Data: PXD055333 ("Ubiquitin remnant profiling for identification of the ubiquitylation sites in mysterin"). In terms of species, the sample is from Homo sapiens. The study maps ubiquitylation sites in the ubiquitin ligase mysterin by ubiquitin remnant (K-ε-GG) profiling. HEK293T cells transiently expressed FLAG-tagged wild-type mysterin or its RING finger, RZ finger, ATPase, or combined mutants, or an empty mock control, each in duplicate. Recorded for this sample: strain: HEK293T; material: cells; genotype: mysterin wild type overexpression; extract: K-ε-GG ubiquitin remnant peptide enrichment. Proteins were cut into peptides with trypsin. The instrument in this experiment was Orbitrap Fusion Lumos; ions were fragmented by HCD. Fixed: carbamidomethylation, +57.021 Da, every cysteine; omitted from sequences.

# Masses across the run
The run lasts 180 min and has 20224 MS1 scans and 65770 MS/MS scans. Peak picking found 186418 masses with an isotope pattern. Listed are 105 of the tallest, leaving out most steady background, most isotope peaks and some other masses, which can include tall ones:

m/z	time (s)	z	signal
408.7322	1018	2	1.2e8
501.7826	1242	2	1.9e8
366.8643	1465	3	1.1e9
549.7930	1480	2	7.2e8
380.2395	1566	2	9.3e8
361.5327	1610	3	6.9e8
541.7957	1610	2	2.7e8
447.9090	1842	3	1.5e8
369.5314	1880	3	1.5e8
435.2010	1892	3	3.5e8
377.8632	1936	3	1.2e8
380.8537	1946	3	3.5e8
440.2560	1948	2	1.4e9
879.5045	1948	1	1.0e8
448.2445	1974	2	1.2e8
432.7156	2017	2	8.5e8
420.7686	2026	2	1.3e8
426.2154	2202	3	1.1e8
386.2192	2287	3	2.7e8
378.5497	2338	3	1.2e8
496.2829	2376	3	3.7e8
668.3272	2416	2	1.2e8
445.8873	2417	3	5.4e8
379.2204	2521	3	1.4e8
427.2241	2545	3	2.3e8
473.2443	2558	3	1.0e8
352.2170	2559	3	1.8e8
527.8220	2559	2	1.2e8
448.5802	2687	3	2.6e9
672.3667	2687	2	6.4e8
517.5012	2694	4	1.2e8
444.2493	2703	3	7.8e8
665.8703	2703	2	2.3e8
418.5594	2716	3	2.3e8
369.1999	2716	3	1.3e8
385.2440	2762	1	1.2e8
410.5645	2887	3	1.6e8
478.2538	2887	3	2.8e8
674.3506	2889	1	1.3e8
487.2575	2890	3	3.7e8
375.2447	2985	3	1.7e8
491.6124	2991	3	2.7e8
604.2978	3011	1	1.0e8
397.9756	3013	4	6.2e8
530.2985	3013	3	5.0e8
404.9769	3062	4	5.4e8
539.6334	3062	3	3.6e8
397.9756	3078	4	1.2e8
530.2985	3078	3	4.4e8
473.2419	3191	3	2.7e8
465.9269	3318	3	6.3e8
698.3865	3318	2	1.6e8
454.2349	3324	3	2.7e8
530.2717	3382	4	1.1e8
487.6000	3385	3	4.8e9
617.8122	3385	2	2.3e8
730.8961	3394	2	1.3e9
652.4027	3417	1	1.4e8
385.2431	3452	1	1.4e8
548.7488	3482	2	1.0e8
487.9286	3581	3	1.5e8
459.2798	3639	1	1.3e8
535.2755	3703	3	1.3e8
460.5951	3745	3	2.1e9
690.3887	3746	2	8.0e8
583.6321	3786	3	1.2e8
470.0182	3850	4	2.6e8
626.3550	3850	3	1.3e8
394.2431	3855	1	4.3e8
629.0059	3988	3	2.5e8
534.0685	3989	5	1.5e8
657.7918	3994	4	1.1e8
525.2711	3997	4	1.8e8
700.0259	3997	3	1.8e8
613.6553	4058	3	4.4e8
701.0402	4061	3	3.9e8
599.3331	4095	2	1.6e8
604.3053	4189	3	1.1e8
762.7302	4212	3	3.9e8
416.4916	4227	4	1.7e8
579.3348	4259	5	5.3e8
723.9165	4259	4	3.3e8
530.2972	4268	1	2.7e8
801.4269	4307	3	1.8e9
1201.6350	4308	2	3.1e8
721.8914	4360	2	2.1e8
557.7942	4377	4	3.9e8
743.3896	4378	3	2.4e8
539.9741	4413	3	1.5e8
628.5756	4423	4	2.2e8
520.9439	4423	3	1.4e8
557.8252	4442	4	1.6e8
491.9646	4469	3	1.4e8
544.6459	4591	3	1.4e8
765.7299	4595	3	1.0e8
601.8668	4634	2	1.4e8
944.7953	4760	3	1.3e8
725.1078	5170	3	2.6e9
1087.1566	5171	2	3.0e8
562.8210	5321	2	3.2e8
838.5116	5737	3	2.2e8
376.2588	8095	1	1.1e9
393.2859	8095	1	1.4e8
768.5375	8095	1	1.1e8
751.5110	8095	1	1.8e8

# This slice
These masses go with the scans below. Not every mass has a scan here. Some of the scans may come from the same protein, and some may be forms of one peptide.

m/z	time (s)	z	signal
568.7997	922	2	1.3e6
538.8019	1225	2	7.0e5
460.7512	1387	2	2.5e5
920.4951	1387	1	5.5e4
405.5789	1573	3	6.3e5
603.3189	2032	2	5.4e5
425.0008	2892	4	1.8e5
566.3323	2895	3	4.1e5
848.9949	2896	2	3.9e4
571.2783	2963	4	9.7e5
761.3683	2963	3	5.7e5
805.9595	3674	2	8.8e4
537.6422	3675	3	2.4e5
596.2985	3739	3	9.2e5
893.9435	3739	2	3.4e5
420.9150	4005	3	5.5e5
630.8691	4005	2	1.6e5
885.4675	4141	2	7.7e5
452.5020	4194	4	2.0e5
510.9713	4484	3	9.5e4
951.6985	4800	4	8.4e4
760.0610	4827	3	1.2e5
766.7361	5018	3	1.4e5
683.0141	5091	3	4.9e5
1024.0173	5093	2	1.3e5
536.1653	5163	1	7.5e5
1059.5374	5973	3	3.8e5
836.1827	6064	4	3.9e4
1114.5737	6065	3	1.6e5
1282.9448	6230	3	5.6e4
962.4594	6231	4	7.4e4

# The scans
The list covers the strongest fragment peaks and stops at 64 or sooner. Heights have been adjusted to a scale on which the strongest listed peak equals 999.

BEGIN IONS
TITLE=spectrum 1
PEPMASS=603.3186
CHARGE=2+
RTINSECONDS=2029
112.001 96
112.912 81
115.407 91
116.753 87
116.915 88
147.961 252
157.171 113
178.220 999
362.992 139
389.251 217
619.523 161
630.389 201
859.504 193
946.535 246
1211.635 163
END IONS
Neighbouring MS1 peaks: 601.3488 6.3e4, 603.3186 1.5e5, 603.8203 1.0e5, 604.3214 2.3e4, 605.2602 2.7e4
ID: GAMSTQQIK(gg)K
ID confidence: 0.70
Other candidates: GAMSTQQIKK(gg), probability 0.15
Localization is not certain.
Protein: Alanine--tRNA ligase, cytoplasmic (AARS1, P49588)
Fragment matches under the best match:
ion	m/z
y(2)	389.251
y(4)	630.389
y(6)	859.504
y(7)	946.535

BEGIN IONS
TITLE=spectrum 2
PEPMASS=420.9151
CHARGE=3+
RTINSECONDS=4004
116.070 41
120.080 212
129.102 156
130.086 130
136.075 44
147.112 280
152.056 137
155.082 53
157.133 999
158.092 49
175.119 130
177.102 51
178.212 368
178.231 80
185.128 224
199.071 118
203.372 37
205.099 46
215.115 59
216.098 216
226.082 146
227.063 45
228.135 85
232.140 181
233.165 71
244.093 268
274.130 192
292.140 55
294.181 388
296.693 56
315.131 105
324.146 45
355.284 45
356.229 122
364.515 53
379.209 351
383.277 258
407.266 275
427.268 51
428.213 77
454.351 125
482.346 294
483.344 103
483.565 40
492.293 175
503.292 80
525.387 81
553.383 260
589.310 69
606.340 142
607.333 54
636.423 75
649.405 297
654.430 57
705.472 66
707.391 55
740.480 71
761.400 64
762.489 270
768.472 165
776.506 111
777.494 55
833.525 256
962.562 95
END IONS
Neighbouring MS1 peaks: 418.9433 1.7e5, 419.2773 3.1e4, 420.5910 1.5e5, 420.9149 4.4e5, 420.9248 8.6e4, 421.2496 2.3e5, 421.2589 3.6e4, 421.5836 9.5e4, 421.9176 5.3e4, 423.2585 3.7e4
ID: ALNEALK(gg)LFK
ID confidence: 0.99
Protein: Alanine--tRNA ligase, cytoplasmic (AARS1, P49588)
Fragment matches:
ion	m/z
immonium F	120.080
y(1)-H2O	129.102
y(1)-NH3	130.086
y(1)	147.112
a(2)	157.133
b(2)	185.128
y(2)	294.181
NEA internal	315.131
y(3)	407.266
ALK(gg) internal	427.268
b(4)	428.213
y(4)	649.405
y(5)	762.489
y(6)	833.525
y(7)	962.562

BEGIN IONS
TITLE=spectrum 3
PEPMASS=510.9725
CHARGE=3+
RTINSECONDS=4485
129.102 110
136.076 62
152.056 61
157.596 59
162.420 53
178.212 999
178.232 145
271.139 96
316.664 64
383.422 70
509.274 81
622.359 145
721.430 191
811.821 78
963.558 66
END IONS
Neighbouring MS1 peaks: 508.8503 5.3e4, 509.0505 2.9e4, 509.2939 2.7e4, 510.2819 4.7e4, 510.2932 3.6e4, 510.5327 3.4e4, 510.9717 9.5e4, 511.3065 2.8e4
ID: AQGVVLK(gg)VLTNFK
ID confidence: 0.90
Protein: Actin-related protein 2/3 complex subunit 5-like protein (ARPC5L, Q9BPX5)
Fragment matches:
ion	m/z
y(1)-H2O	129.102
y(4)	509.274
y(5)	622.359
y(6)	721.430
y(7)	963.558

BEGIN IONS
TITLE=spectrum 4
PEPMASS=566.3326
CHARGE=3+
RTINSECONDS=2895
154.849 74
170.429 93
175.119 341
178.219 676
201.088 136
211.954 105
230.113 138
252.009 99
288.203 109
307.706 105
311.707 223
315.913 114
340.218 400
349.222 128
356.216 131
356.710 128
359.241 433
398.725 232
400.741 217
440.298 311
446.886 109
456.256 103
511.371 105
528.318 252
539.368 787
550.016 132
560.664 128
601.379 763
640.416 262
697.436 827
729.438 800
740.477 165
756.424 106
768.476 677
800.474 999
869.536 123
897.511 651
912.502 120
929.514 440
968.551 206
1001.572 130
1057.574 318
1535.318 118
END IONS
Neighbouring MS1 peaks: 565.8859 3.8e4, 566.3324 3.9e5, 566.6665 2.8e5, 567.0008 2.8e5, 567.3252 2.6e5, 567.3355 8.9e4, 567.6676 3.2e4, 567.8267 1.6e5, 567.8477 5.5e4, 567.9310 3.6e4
ID: RIVAVTGAEAQK(gg)ALR
ID confidence: 0.99
Protein: Alanine--tRNA ligase, cytoplasmic (AARS1, P49588)
Fragment matches:
ion	m/z
y(1)	175.119
AE internal	201.088
TGA internal	230.113
y(2)	288.203
b(6)-H2O++	311.707
b(7)-H2O++	340.218
b(7)++	349.222
y(5)-NH3++	356.710
y(3)	359.241
y(6)++	400.741
b(4)	440.298
y(7)-H2O++	456.256
a(5)	511.371
b(5)	539.368
y(4)	601.379
b(6)	640.416
b(7)	697.436
y(5)	729.438
a(8)	740.477
b(8)	768.476
y(6)	800.474
b(9)	897.511
y(7)	929.514
b(10)	968.551
y(9)	1057.574

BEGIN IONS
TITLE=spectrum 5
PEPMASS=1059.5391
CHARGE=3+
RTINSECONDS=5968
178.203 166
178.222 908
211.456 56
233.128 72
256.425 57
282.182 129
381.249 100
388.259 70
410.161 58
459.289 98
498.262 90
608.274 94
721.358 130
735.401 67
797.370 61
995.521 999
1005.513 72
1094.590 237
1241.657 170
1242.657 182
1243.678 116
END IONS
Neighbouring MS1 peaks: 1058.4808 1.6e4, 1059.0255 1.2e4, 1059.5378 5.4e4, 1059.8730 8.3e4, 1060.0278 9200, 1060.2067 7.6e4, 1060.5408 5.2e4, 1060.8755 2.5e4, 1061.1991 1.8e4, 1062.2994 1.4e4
ID: LVSVLQNK(gg)MSNYDTDLFVPYFEAIQK
ID confidence: 0.60
Protein: Alanine--tRNA ligase, cytoplasmic (AARS1, P49588), if the peptide is right
Fragment matches:
ion	m/z
b(3)-H2O	282.182
b(4)-H2O	381.249
y(3)	388.259
y(4)	459.289
y(8)++	498.262
PYFEA internal	608.274
PYFEAI internal	721.358
y(6)	735.401
y(8)	995.521
y(9)	1094.590
y(10)	1241.657
y(10) isotope	1242.657

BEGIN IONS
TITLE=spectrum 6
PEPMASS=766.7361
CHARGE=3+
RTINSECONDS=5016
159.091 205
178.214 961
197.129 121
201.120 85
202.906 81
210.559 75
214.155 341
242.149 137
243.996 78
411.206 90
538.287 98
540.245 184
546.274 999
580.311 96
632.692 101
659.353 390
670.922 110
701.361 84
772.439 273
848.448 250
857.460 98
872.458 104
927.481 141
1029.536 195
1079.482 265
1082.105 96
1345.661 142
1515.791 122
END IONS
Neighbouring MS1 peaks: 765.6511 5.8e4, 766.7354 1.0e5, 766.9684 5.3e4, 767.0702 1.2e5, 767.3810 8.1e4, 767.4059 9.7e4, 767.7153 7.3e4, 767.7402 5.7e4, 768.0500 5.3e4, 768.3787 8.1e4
ID: QIWQNLGLDDTK(gg)ILPGNMK
ID confidence: 0.90
Protein: Alanine--tRNA ligase, cytoplasmic (AARS1, P49588)
Fragment matches:
ion	m/z
immonium W	159.091
a(2)	214.155
b(2)	242.149
b(3)-NH3	411.206
b(4)-H2O	538.287
y(5)	546.274
y(6)	659.353
y(7)	772.439
y(16)-NH3++	927.481
y(11)	1345.661
y(13)	1515.791

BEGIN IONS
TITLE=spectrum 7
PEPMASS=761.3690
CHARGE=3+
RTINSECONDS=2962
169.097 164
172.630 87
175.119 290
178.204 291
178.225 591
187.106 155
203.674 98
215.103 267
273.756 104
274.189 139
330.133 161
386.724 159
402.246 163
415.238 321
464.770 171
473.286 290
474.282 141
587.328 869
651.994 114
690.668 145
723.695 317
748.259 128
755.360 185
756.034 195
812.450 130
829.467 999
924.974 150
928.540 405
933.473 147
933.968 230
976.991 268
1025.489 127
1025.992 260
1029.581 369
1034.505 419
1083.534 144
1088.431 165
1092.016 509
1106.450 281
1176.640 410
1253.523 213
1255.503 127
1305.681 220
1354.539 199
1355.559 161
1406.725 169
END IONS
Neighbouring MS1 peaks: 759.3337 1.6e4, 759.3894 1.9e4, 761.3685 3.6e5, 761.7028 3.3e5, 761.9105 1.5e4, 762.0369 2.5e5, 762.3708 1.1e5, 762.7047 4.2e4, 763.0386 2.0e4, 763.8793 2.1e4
ID: VDDSSEDKTEFTVK(gg)NAQVR
ID confidence: 0.99
Protein: Alanine--tRNA ligase, cytoplasmic (AARS1, P49588)
Fragment matches:
ion	m/z
y(1)	175.119
a(2)	187.106
b(2)	215.103
y(2)	274.189
b(3)	330.133
y(3)	402.246
y(6)++	415.238
y(7)++	464.770
y(4)	473.286
y(5)	587.328
b(7)	748.259
prec-H2O+++	755.360
y(6)-NH3	812.450
y(6)	829.467
y(15)-NH3++	924.974
y(7)	928.540
y(15)++	933.473
y(15)++ isotope	933.968
y(16)++	976.991
y(17)-H2O++	1025.489
y(17)-NH3++	1025.992
y(8)	1029.581
y(17)++	1034.505
b(10)-H2O	1088.431
y(18)++	1092.016
b(10)	1106.450
y(9)	1176.640
b(11)	1253.523
y(10)	1305.681
y(11)	1406.725

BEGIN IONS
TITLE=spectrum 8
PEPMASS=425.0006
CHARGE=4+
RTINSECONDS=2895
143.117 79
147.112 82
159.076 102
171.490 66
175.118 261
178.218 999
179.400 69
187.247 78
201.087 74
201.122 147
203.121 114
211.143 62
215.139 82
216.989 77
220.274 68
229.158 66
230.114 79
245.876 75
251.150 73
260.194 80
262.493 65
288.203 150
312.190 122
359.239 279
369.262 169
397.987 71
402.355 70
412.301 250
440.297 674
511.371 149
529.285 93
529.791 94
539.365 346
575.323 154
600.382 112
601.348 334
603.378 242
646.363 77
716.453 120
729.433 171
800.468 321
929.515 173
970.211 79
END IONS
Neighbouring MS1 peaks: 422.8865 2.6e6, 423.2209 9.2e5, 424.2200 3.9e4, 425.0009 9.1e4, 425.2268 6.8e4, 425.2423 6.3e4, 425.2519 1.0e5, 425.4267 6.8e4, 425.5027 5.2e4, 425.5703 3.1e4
The same neutral mass as scan 4, at another charge and at about the same time. Recurring here: that scan's b(4), b(5), y(1), y(2), y(3), y(5), y(6) and y(7).
ID: RIVAVTGAEAQK(gg)ALR
ID confidence: 0.99
Protein: Alanine--tRNA ligase, cytoplasmic (AARS1, P49588)
Fragment matches:
ion	m/z
y(1)	175.118
TGA internal	230.114
y(2)	288.203
y(3)	359.239
b(3)	369.262
a(4)	412.301
b(4)	440.297
a(5)	511.371
y(9)++	529.285
y(9)++ isotope	529.791
b(5)	539.365
y(5)	729.433
y(6)	800.468
y(7)	929.515

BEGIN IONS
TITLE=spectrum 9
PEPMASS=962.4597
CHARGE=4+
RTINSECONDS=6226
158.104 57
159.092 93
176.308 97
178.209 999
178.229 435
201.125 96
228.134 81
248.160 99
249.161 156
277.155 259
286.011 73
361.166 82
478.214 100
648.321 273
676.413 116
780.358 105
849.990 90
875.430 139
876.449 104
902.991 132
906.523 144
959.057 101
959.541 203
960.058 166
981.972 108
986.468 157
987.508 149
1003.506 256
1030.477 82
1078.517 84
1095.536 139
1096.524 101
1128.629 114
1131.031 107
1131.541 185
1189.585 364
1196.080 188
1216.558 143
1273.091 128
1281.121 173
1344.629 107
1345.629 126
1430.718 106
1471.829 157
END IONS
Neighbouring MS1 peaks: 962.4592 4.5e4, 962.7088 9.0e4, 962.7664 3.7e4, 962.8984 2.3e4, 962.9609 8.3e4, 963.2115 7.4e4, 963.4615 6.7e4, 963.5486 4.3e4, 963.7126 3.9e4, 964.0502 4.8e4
ID: LYVTYFGGDEAAGLEADLECK(gg)QIWQNLGLDDTK
ID confidence: 0.90
Protein: Alanine--tRNA ligase, cytoplasmic (AARS1, P49588)
Fragment matches:
ion	m/z
immonium W	159.092
y(2)	248.160
a(2)	249.161
b(2)	277.155
y(4)	478.214
y(6)	648.321
y(8)	875.430
y(9)-NH3	986.468
y(9)	1003.506
y(17)++	1095.536
y(18)++	1131.031
y(18)++ isotope	1131.541
y(10)	1189.585
b(11)	1216.558
b(22)++	1273.091
b(13)	1344.629
b(13) isotope	1345.629
y(12)	1430.718

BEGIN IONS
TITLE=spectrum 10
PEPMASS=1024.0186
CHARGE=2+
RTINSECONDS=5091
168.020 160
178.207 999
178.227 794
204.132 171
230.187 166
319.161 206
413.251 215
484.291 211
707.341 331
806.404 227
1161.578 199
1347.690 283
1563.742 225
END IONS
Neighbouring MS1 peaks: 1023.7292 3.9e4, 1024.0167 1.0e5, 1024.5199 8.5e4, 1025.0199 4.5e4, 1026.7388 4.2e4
ID: GLK(gg)ASEWVQQVSGLMDGK
ID confidence: 0.90
Protein: Alanine--tRNA ligase, cytoplasmic (AARS1, P49588)
Fragment matches:
ion	m/z
y(2)	204.132
y(3)	319.161
b(3)	413.251
b(4)	484.291
y(7)	707.341
y(8)	806.404
y(11)	1161.578
y(12)	1347.690
y(14)	1563.742

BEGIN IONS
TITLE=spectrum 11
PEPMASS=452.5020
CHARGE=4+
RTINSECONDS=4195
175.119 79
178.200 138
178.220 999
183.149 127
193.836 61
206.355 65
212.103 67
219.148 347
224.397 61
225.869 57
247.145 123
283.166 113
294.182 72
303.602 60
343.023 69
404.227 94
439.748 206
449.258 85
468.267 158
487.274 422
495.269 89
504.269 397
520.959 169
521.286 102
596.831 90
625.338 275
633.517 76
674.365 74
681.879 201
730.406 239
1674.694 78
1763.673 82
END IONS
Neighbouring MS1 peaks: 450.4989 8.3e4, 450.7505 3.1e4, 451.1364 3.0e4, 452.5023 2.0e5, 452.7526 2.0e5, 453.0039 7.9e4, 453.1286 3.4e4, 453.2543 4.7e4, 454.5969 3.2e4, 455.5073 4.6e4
ID: FVTPLK(gg)EALEAYRR
ID confidence: 0.99
Protein: DNA polymerase epsilon subunit 3 (POLE3, Q9NRF9)
Fragment matches:
ion	m/z
y(1)	175.119
a(2)	219.148
b(2)	247.145
y(4)++	283.166
y(6)++	404.227
y(7)++	439.748
y(11)+++	487.274
y(8)-H2O++	495.269
y(8)++	504.269
y(12)+++	520.959
y(9)++	625.338
y(10)++	681.879
y(11)++	730.406

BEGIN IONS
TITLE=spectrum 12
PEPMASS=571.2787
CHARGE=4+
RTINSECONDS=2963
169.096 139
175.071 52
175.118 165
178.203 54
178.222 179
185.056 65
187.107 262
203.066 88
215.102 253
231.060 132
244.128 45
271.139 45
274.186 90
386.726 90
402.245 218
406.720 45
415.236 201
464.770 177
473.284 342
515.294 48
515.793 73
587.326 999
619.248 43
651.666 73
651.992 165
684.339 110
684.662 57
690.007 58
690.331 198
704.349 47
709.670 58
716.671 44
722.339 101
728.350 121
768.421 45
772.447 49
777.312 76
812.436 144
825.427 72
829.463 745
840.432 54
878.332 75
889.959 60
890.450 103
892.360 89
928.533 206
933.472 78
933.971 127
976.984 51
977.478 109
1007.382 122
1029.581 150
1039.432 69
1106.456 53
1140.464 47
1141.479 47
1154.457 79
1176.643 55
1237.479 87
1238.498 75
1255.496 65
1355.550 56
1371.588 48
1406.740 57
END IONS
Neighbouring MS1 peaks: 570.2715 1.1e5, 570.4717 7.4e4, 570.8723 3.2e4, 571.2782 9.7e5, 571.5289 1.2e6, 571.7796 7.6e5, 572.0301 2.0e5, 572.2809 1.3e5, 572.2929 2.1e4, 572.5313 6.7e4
The same neutral mass as scan 7, in a different charge state and at about the same time. The peaks in common include that scan's y(6)++, y(7), y(7)++, y(8), y(9), y(11), y(15)++ and y(16)++.
ID: VDDSSEDKTEFTVK(gg)NAQVR
ID confidence: 0.99
Protein: Alanine--tRNA ligase, cytoplasmic (AARS1, P49588)
Fragment matches:
ion	m/z
SS internal	175.071
y(1)	175.118
DS-H2O internal	185.056
a(2)	187.107
DS internal	203.066
b(2)	215.102
DD internal	231.060
DK internal	244.128
y(2)	274.186
y(3)	402.245
y(6)-NH3++	406.720
y(6)++	415.236
y(7)++	464.770
y(4)	473.284
y(8)++	515.294
y(5)	587.326
y(16)+++	651.666
y(17)+++	690.007
y(18)+++	728.350
y(6)-NH3	812.436
y(13)++	825.427
y(6)	829.463
y(14)++	889.959
y(7)	928.533
y(15)++	933.472
y(15)++ isotope	933.971
y(16)++	976.984
y(16)++ isotope	977.478
y(8)	1029.581
b(10)	1106.456
y(9)	1176.643
y(11)	1406.740

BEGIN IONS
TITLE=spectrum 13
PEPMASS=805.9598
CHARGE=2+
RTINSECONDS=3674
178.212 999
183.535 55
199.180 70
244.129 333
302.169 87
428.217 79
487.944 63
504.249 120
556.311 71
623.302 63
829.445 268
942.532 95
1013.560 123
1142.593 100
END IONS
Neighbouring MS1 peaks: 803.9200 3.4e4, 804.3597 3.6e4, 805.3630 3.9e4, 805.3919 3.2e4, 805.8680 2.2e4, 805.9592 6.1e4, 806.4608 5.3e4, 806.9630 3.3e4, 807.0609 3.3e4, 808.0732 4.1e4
ID: IIK(gg)EALPDGVNISK
ID confidence: 0.90
Protein: DNA polymerase epsilon subunit 3 (POLE3, Q9NRF9)
Fragment matches:
ion	m/z
a(2)	199.180
IK(gg)EA internal	556.311
y(8)	829.445
y(9)	942.532
y(10)	1013.560
y(11)	1142.593

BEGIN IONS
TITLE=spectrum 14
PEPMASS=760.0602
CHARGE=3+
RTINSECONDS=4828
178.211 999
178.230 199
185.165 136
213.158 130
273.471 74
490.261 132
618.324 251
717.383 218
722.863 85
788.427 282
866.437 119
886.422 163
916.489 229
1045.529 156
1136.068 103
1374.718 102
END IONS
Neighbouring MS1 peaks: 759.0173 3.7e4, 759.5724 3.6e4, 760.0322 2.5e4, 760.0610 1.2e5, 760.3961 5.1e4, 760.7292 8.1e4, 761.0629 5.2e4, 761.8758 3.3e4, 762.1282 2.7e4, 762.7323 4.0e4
ID: VLTNFK(gg)SSEIEQAVQSLDR
ID confidence: 0.90
Protein: Actin-related protein 2/3 complex subunit 5-like protein (ARPC5L, Q9BPX5)
Fragment matches:
ion	m/z
a(2)	185.165
b(2)	213.158
y(4)	490.261
y(5)	618.324
y(6)	717.383
y(13)-NH3++	722.863
y(7)	788.427
y(8)	916.489
y(9)	1045.529

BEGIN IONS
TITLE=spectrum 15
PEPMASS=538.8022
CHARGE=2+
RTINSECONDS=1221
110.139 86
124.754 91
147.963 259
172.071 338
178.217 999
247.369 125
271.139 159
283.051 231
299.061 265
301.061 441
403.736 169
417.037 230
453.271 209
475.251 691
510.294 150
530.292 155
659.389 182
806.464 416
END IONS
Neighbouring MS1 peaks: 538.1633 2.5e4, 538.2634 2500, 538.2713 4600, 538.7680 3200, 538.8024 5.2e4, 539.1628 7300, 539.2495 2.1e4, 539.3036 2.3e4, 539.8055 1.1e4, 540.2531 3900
ID: GNVFKNK(gg)R
ID confidence: 0.55
Other candidates: GNVFK(gg)NKR, probability 0.40
Localization is not certain.
Protein: Large ribosomal subunit protein eL19 (RPL19, P84098)
Fragment matches under the best match:
ion	m/z
b(2)	172.071
b(3)	271.139
y(5)++	403.736
y(6)++	453.271
y(7)++	510.294
prec-NH3++	530.292
y(4)	659.389
y(5)	806.464

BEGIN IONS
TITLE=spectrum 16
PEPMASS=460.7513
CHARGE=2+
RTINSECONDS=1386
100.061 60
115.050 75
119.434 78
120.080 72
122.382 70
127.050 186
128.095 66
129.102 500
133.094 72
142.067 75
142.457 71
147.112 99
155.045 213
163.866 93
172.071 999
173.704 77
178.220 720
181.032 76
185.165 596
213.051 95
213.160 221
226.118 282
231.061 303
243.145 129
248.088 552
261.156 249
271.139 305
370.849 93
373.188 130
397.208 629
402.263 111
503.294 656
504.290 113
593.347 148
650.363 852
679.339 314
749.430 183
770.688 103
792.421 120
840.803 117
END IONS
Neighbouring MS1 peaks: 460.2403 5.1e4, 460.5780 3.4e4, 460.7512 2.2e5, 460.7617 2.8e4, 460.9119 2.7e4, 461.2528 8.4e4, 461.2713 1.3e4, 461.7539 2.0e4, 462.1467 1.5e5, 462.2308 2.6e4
ID: GNVFK(gg)NK
ID confidence: 0.99
Protein: Large ribosomal subunit protein eL19 (RPL19, P84098)
Fragment matches:
ion	m/z
immonium F	120.080
y(1)-H2O	129.102
y(1)	147.112
b(2)-NH3	155.045
b(2)	172.071
a(3)	243.145
y(2)	261.156
b(3)	271.139
y(3)	503.294
y(4)	650.363
y(5)	749.430

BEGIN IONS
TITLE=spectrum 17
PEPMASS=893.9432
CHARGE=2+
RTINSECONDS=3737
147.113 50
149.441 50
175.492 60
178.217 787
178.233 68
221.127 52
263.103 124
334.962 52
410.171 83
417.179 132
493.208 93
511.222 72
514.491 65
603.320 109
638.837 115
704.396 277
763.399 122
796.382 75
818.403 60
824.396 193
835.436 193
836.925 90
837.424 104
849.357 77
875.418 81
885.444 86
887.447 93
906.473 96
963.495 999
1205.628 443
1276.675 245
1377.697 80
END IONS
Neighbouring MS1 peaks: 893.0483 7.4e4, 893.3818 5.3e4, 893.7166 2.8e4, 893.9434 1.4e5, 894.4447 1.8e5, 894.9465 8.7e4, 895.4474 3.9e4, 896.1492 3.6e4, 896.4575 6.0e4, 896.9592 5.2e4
ID: FDFTAK(gg)GAMSTQQIK
ID confidence: 0.99
Protein: Alanine--tRNA ligase, cytoplasmic (AARS1, P49588)
Fragment matches:
ion	m/z
y(1)	147.113
b(2)	263.103
b(3)	410.171
b(4)-H2O	493.208
b(4)	511.222
y(10)++	603.320
y(11)++	638.837
y(6)	704.396
y(7)-NH3	818.403
b(6)	824.396
y(7)	835.436
y(8)	906.473
y(9)	963.495
y(10)	1205.628
y(11)	1276.675

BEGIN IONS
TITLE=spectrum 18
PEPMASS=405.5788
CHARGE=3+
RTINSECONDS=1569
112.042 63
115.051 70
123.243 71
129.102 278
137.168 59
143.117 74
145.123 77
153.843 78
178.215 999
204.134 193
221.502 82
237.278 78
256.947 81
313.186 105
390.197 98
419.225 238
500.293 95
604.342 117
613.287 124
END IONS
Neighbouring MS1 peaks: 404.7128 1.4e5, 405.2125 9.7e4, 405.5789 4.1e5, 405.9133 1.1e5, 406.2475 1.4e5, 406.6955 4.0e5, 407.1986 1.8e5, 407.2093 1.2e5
ID: KLAQLK(gg)SQGK
ID confidence: 0.50
Other candidates: K(gg)LAQLKSQGK, probability 0.05
Localization is not certain.
Protein: Alanine--tRNA ligase, cytoplasmic (AARS1, P49588), if the peptide is right
Fragment matches under the best match:
ion	m/z
y(1)-H2O	129.102
y(2)	204.134
y(4)	419.225

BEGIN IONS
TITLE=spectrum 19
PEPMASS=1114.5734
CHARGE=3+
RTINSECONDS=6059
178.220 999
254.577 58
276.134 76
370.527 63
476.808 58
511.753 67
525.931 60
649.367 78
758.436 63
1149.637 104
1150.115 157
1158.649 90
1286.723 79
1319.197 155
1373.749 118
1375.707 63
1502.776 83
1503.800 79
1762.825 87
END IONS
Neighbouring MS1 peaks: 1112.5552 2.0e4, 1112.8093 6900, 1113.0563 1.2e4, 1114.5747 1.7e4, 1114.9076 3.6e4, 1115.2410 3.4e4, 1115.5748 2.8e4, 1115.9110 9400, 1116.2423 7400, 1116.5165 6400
ID: QFIDSNPNQPLVILEMESGASAK(gg)ALNEALK
ID confidence: 0.90
Protein: Alanine--tRNA ligase, cytoplasmic (AARS1, P49588)
Fragment matches:
ion	m/z
b(2)	276.134
PNQPLV internal	649.367
y(7)	758.436
y(21)++	1149.637
y(10)	1158.649
y(12)	1286.723
y(24)++	1319.197
y(13)	1373.749
b(25)-H2O++	1375.707
y(14)	1502.776

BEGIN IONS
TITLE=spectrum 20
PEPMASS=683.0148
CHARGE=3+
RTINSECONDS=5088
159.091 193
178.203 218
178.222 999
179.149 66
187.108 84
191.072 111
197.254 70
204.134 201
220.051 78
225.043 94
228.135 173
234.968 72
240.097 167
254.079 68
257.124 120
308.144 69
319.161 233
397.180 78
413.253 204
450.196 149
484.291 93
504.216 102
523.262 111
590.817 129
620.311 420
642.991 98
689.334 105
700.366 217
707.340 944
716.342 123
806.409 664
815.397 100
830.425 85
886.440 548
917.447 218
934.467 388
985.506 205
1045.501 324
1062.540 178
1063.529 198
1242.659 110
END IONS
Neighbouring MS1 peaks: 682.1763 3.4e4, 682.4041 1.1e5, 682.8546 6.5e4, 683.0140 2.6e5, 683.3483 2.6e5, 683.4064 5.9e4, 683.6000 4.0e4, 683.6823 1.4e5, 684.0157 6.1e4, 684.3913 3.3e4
Same neutral mass as scan 10, at another charge and at about the same time. Shared peaks include scan 10's b(3), b(4), y(2), y(3), y(7) and y(8).
ID: GLK(gg)ASEWVQQVSGLMDGK
ID confidence: 0.99
Protein: Alanine--tRNA ligase, cytoplasmic (AARS1, P49588)
Fragment matches:
ion	m/z
immonium W	159.091
y(2)-NH3	187.108
y(2)	204.134
VQ internal	228.135
QQ internal	257.124
y(3)	319.161
b(3)	413.253
y(4)	450.196
b(4)	484.291
y(10)-NH3++	523.262
y(6)	620.311
y(7)-H2O	689.334
b(6)	700.366
y(7)	707.340
y(8)	806.409
b(7)	886.440
y(9)-NH3	917.447
y(9)	934.467
b(8)	985.506
y(10)-NH3	1045.501
y(10)	1062.540

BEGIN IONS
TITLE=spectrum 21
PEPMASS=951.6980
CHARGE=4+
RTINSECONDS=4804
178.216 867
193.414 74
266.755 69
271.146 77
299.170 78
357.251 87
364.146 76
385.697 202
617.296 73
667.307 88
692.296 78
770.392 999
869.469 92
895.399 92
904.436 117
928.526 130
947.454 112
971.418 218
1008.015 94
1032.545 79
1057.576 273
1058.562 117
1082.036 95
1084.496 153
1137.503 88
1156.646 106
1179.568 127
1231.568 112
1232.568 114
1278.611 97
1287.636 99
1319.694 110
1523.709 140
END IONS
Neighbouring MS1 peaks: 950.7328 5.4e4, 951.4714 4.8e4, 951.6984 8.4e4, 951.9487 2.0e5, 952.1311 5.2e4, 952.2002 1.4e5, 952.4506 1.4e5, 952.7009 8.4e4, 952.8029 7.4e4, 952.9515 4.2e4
ID: MHSPQTSAMLFTVDNEAGK(gg)ITCLCQVPQNAANR
ID confidence: 0.60
Protein: Alanine--tRNA ligase, cytoplasmic (AARS1, P49588), if the peptide is right
Fragment matches:
ion	m/z
y(7)++	385.697
y(7)	770.392
y(8)	869.469
b(16)++	895.399
prec-NH3++++	947.454
b(9)	971.418
y(17)++	1008.015
b(10)	1084.496
b(11)	1231.568
b(11) isotope	1232.568
y(22)-NH3++	1278.611

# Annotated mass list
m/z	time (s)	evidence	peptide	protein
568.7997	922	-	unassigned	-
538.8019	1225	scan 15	GNVFKNK(gg)R (site uncertain)	RPL19
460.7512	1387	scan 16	GNVFK(gg)NK	RPL19
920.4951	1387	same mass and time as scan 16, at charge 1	GNVFK(gg)NK	RPL19
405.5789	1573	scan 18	KLAQLK(gg)SQGK (uncertain)	AARS1, if the peptide is right
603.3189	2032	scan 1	GAMSTQQIK(gg)K (site uncertain)	AARS1
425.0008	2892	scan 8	RIVAVTGAEAQK(gg)ALR	AARS1
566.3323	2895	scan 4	RIVAVTGAEAQK(gg)ALR	AARS1
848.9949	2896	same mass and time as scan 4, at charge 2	RIVAVTGAEAQK(gg)ALR	AARS1
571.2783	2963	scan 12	VDDSSEDKTEFTVK(gg)NAQVR	AARS1
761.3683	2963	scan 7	VDDSSEDKTEFTVK(gg)NAQVR	AARS1
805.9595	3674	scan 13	IIK(gg)EALPDGVNISK	POLE3
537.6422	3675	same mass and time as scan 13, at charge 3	IIK(gg)EALPDGVNISK	POLE3
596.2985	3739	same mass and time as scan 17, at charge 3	FDFTAK(gg)GAMSTQQIK	AARS1
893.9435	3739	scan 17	FDFTAK(gg)GAMSTQQIK	AARS1
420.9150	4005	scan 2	ALNEALK(gg)LFK	AARS1
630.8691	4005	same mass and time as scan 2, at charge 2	ALNEALK(gg)LFK	AARS1
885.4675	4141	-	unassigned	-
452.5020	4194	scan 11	FVTPLK(gg)EALEAYRR	POLE3
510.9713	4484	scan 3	AQGVVLK(gg)VLTNFK	ARPC5L
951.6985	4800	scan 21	MHSPQTSAMLFTVDNEAGK(gg)ITCLCQVPQNAANR (uncertain)	AARS1, if the peptide is right
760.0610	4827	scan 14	VLTNFK(gg)SSEIEQAVQSLDR	ARPC5L
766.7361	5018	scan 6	QIWQNLGLDDTK(gg)ILPGNMK	AARS1
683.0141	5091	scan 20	GLK(gg)ASEWVQQVSGLMDGK	AARS1
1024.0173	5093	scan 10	GLK(gg)ASEWVQQVSGLMDGK	AARS1
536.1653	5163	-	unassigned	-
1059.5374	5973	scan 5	LVSVLQNK(gg)MSNYDTDLFVPYFEAIQK (uncertain)	AARS1, if the peptide is right
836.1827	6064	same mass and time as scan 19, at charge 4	QFIDSNPNQPLVILEMESGASAK(gg)ALNEALK	AARS1
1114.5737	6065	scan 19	QFIDSNPNQPLVILEMESGASAK(gg)ALNEALK	AARS1
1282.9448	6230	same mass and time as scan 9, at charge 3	LYVTYFGGDEAAGLEADLECK(gg)QIWQNLGLDDTK	AARS1
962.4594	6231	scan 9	LYVTYFGGDEAAGLEADLECK(gg)QIWQNLGLDDTK	AARS1

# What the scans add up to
- Scans 1, 2, 4, 6, 7, 8, 9, 10, 12, 17, 19 and 20: 9 peptides of Alanine--tRNA ligase, cytoplasmic (AARS1, P49588). These scans cover residues 133-172, 551-569, 636-651, 751-765, 847-879 and 913-930 of its 968 residues. Scans 5, 18 and 21 may belong here too.
- Scans 3 and 14: 2 peptides of Actin-related protein 2/3 complex subunit 5-like protein (ARPC5L, Q9BPX5). These scans cover residues 77-102 of its 153 residues.
- Scans 11 and 13: 2 peptides of DNA polymerase epsilon subunit 3 (POLE3, Q9NRF9). These scans cover residues 18-31 and 81-94 of its 147 residues.
- Scans 15 and 16: 2 peptides of Large ribosomal subunit protein eL19 (RPL19, P84098). These scans cover residues 129-136 of its 196 residues.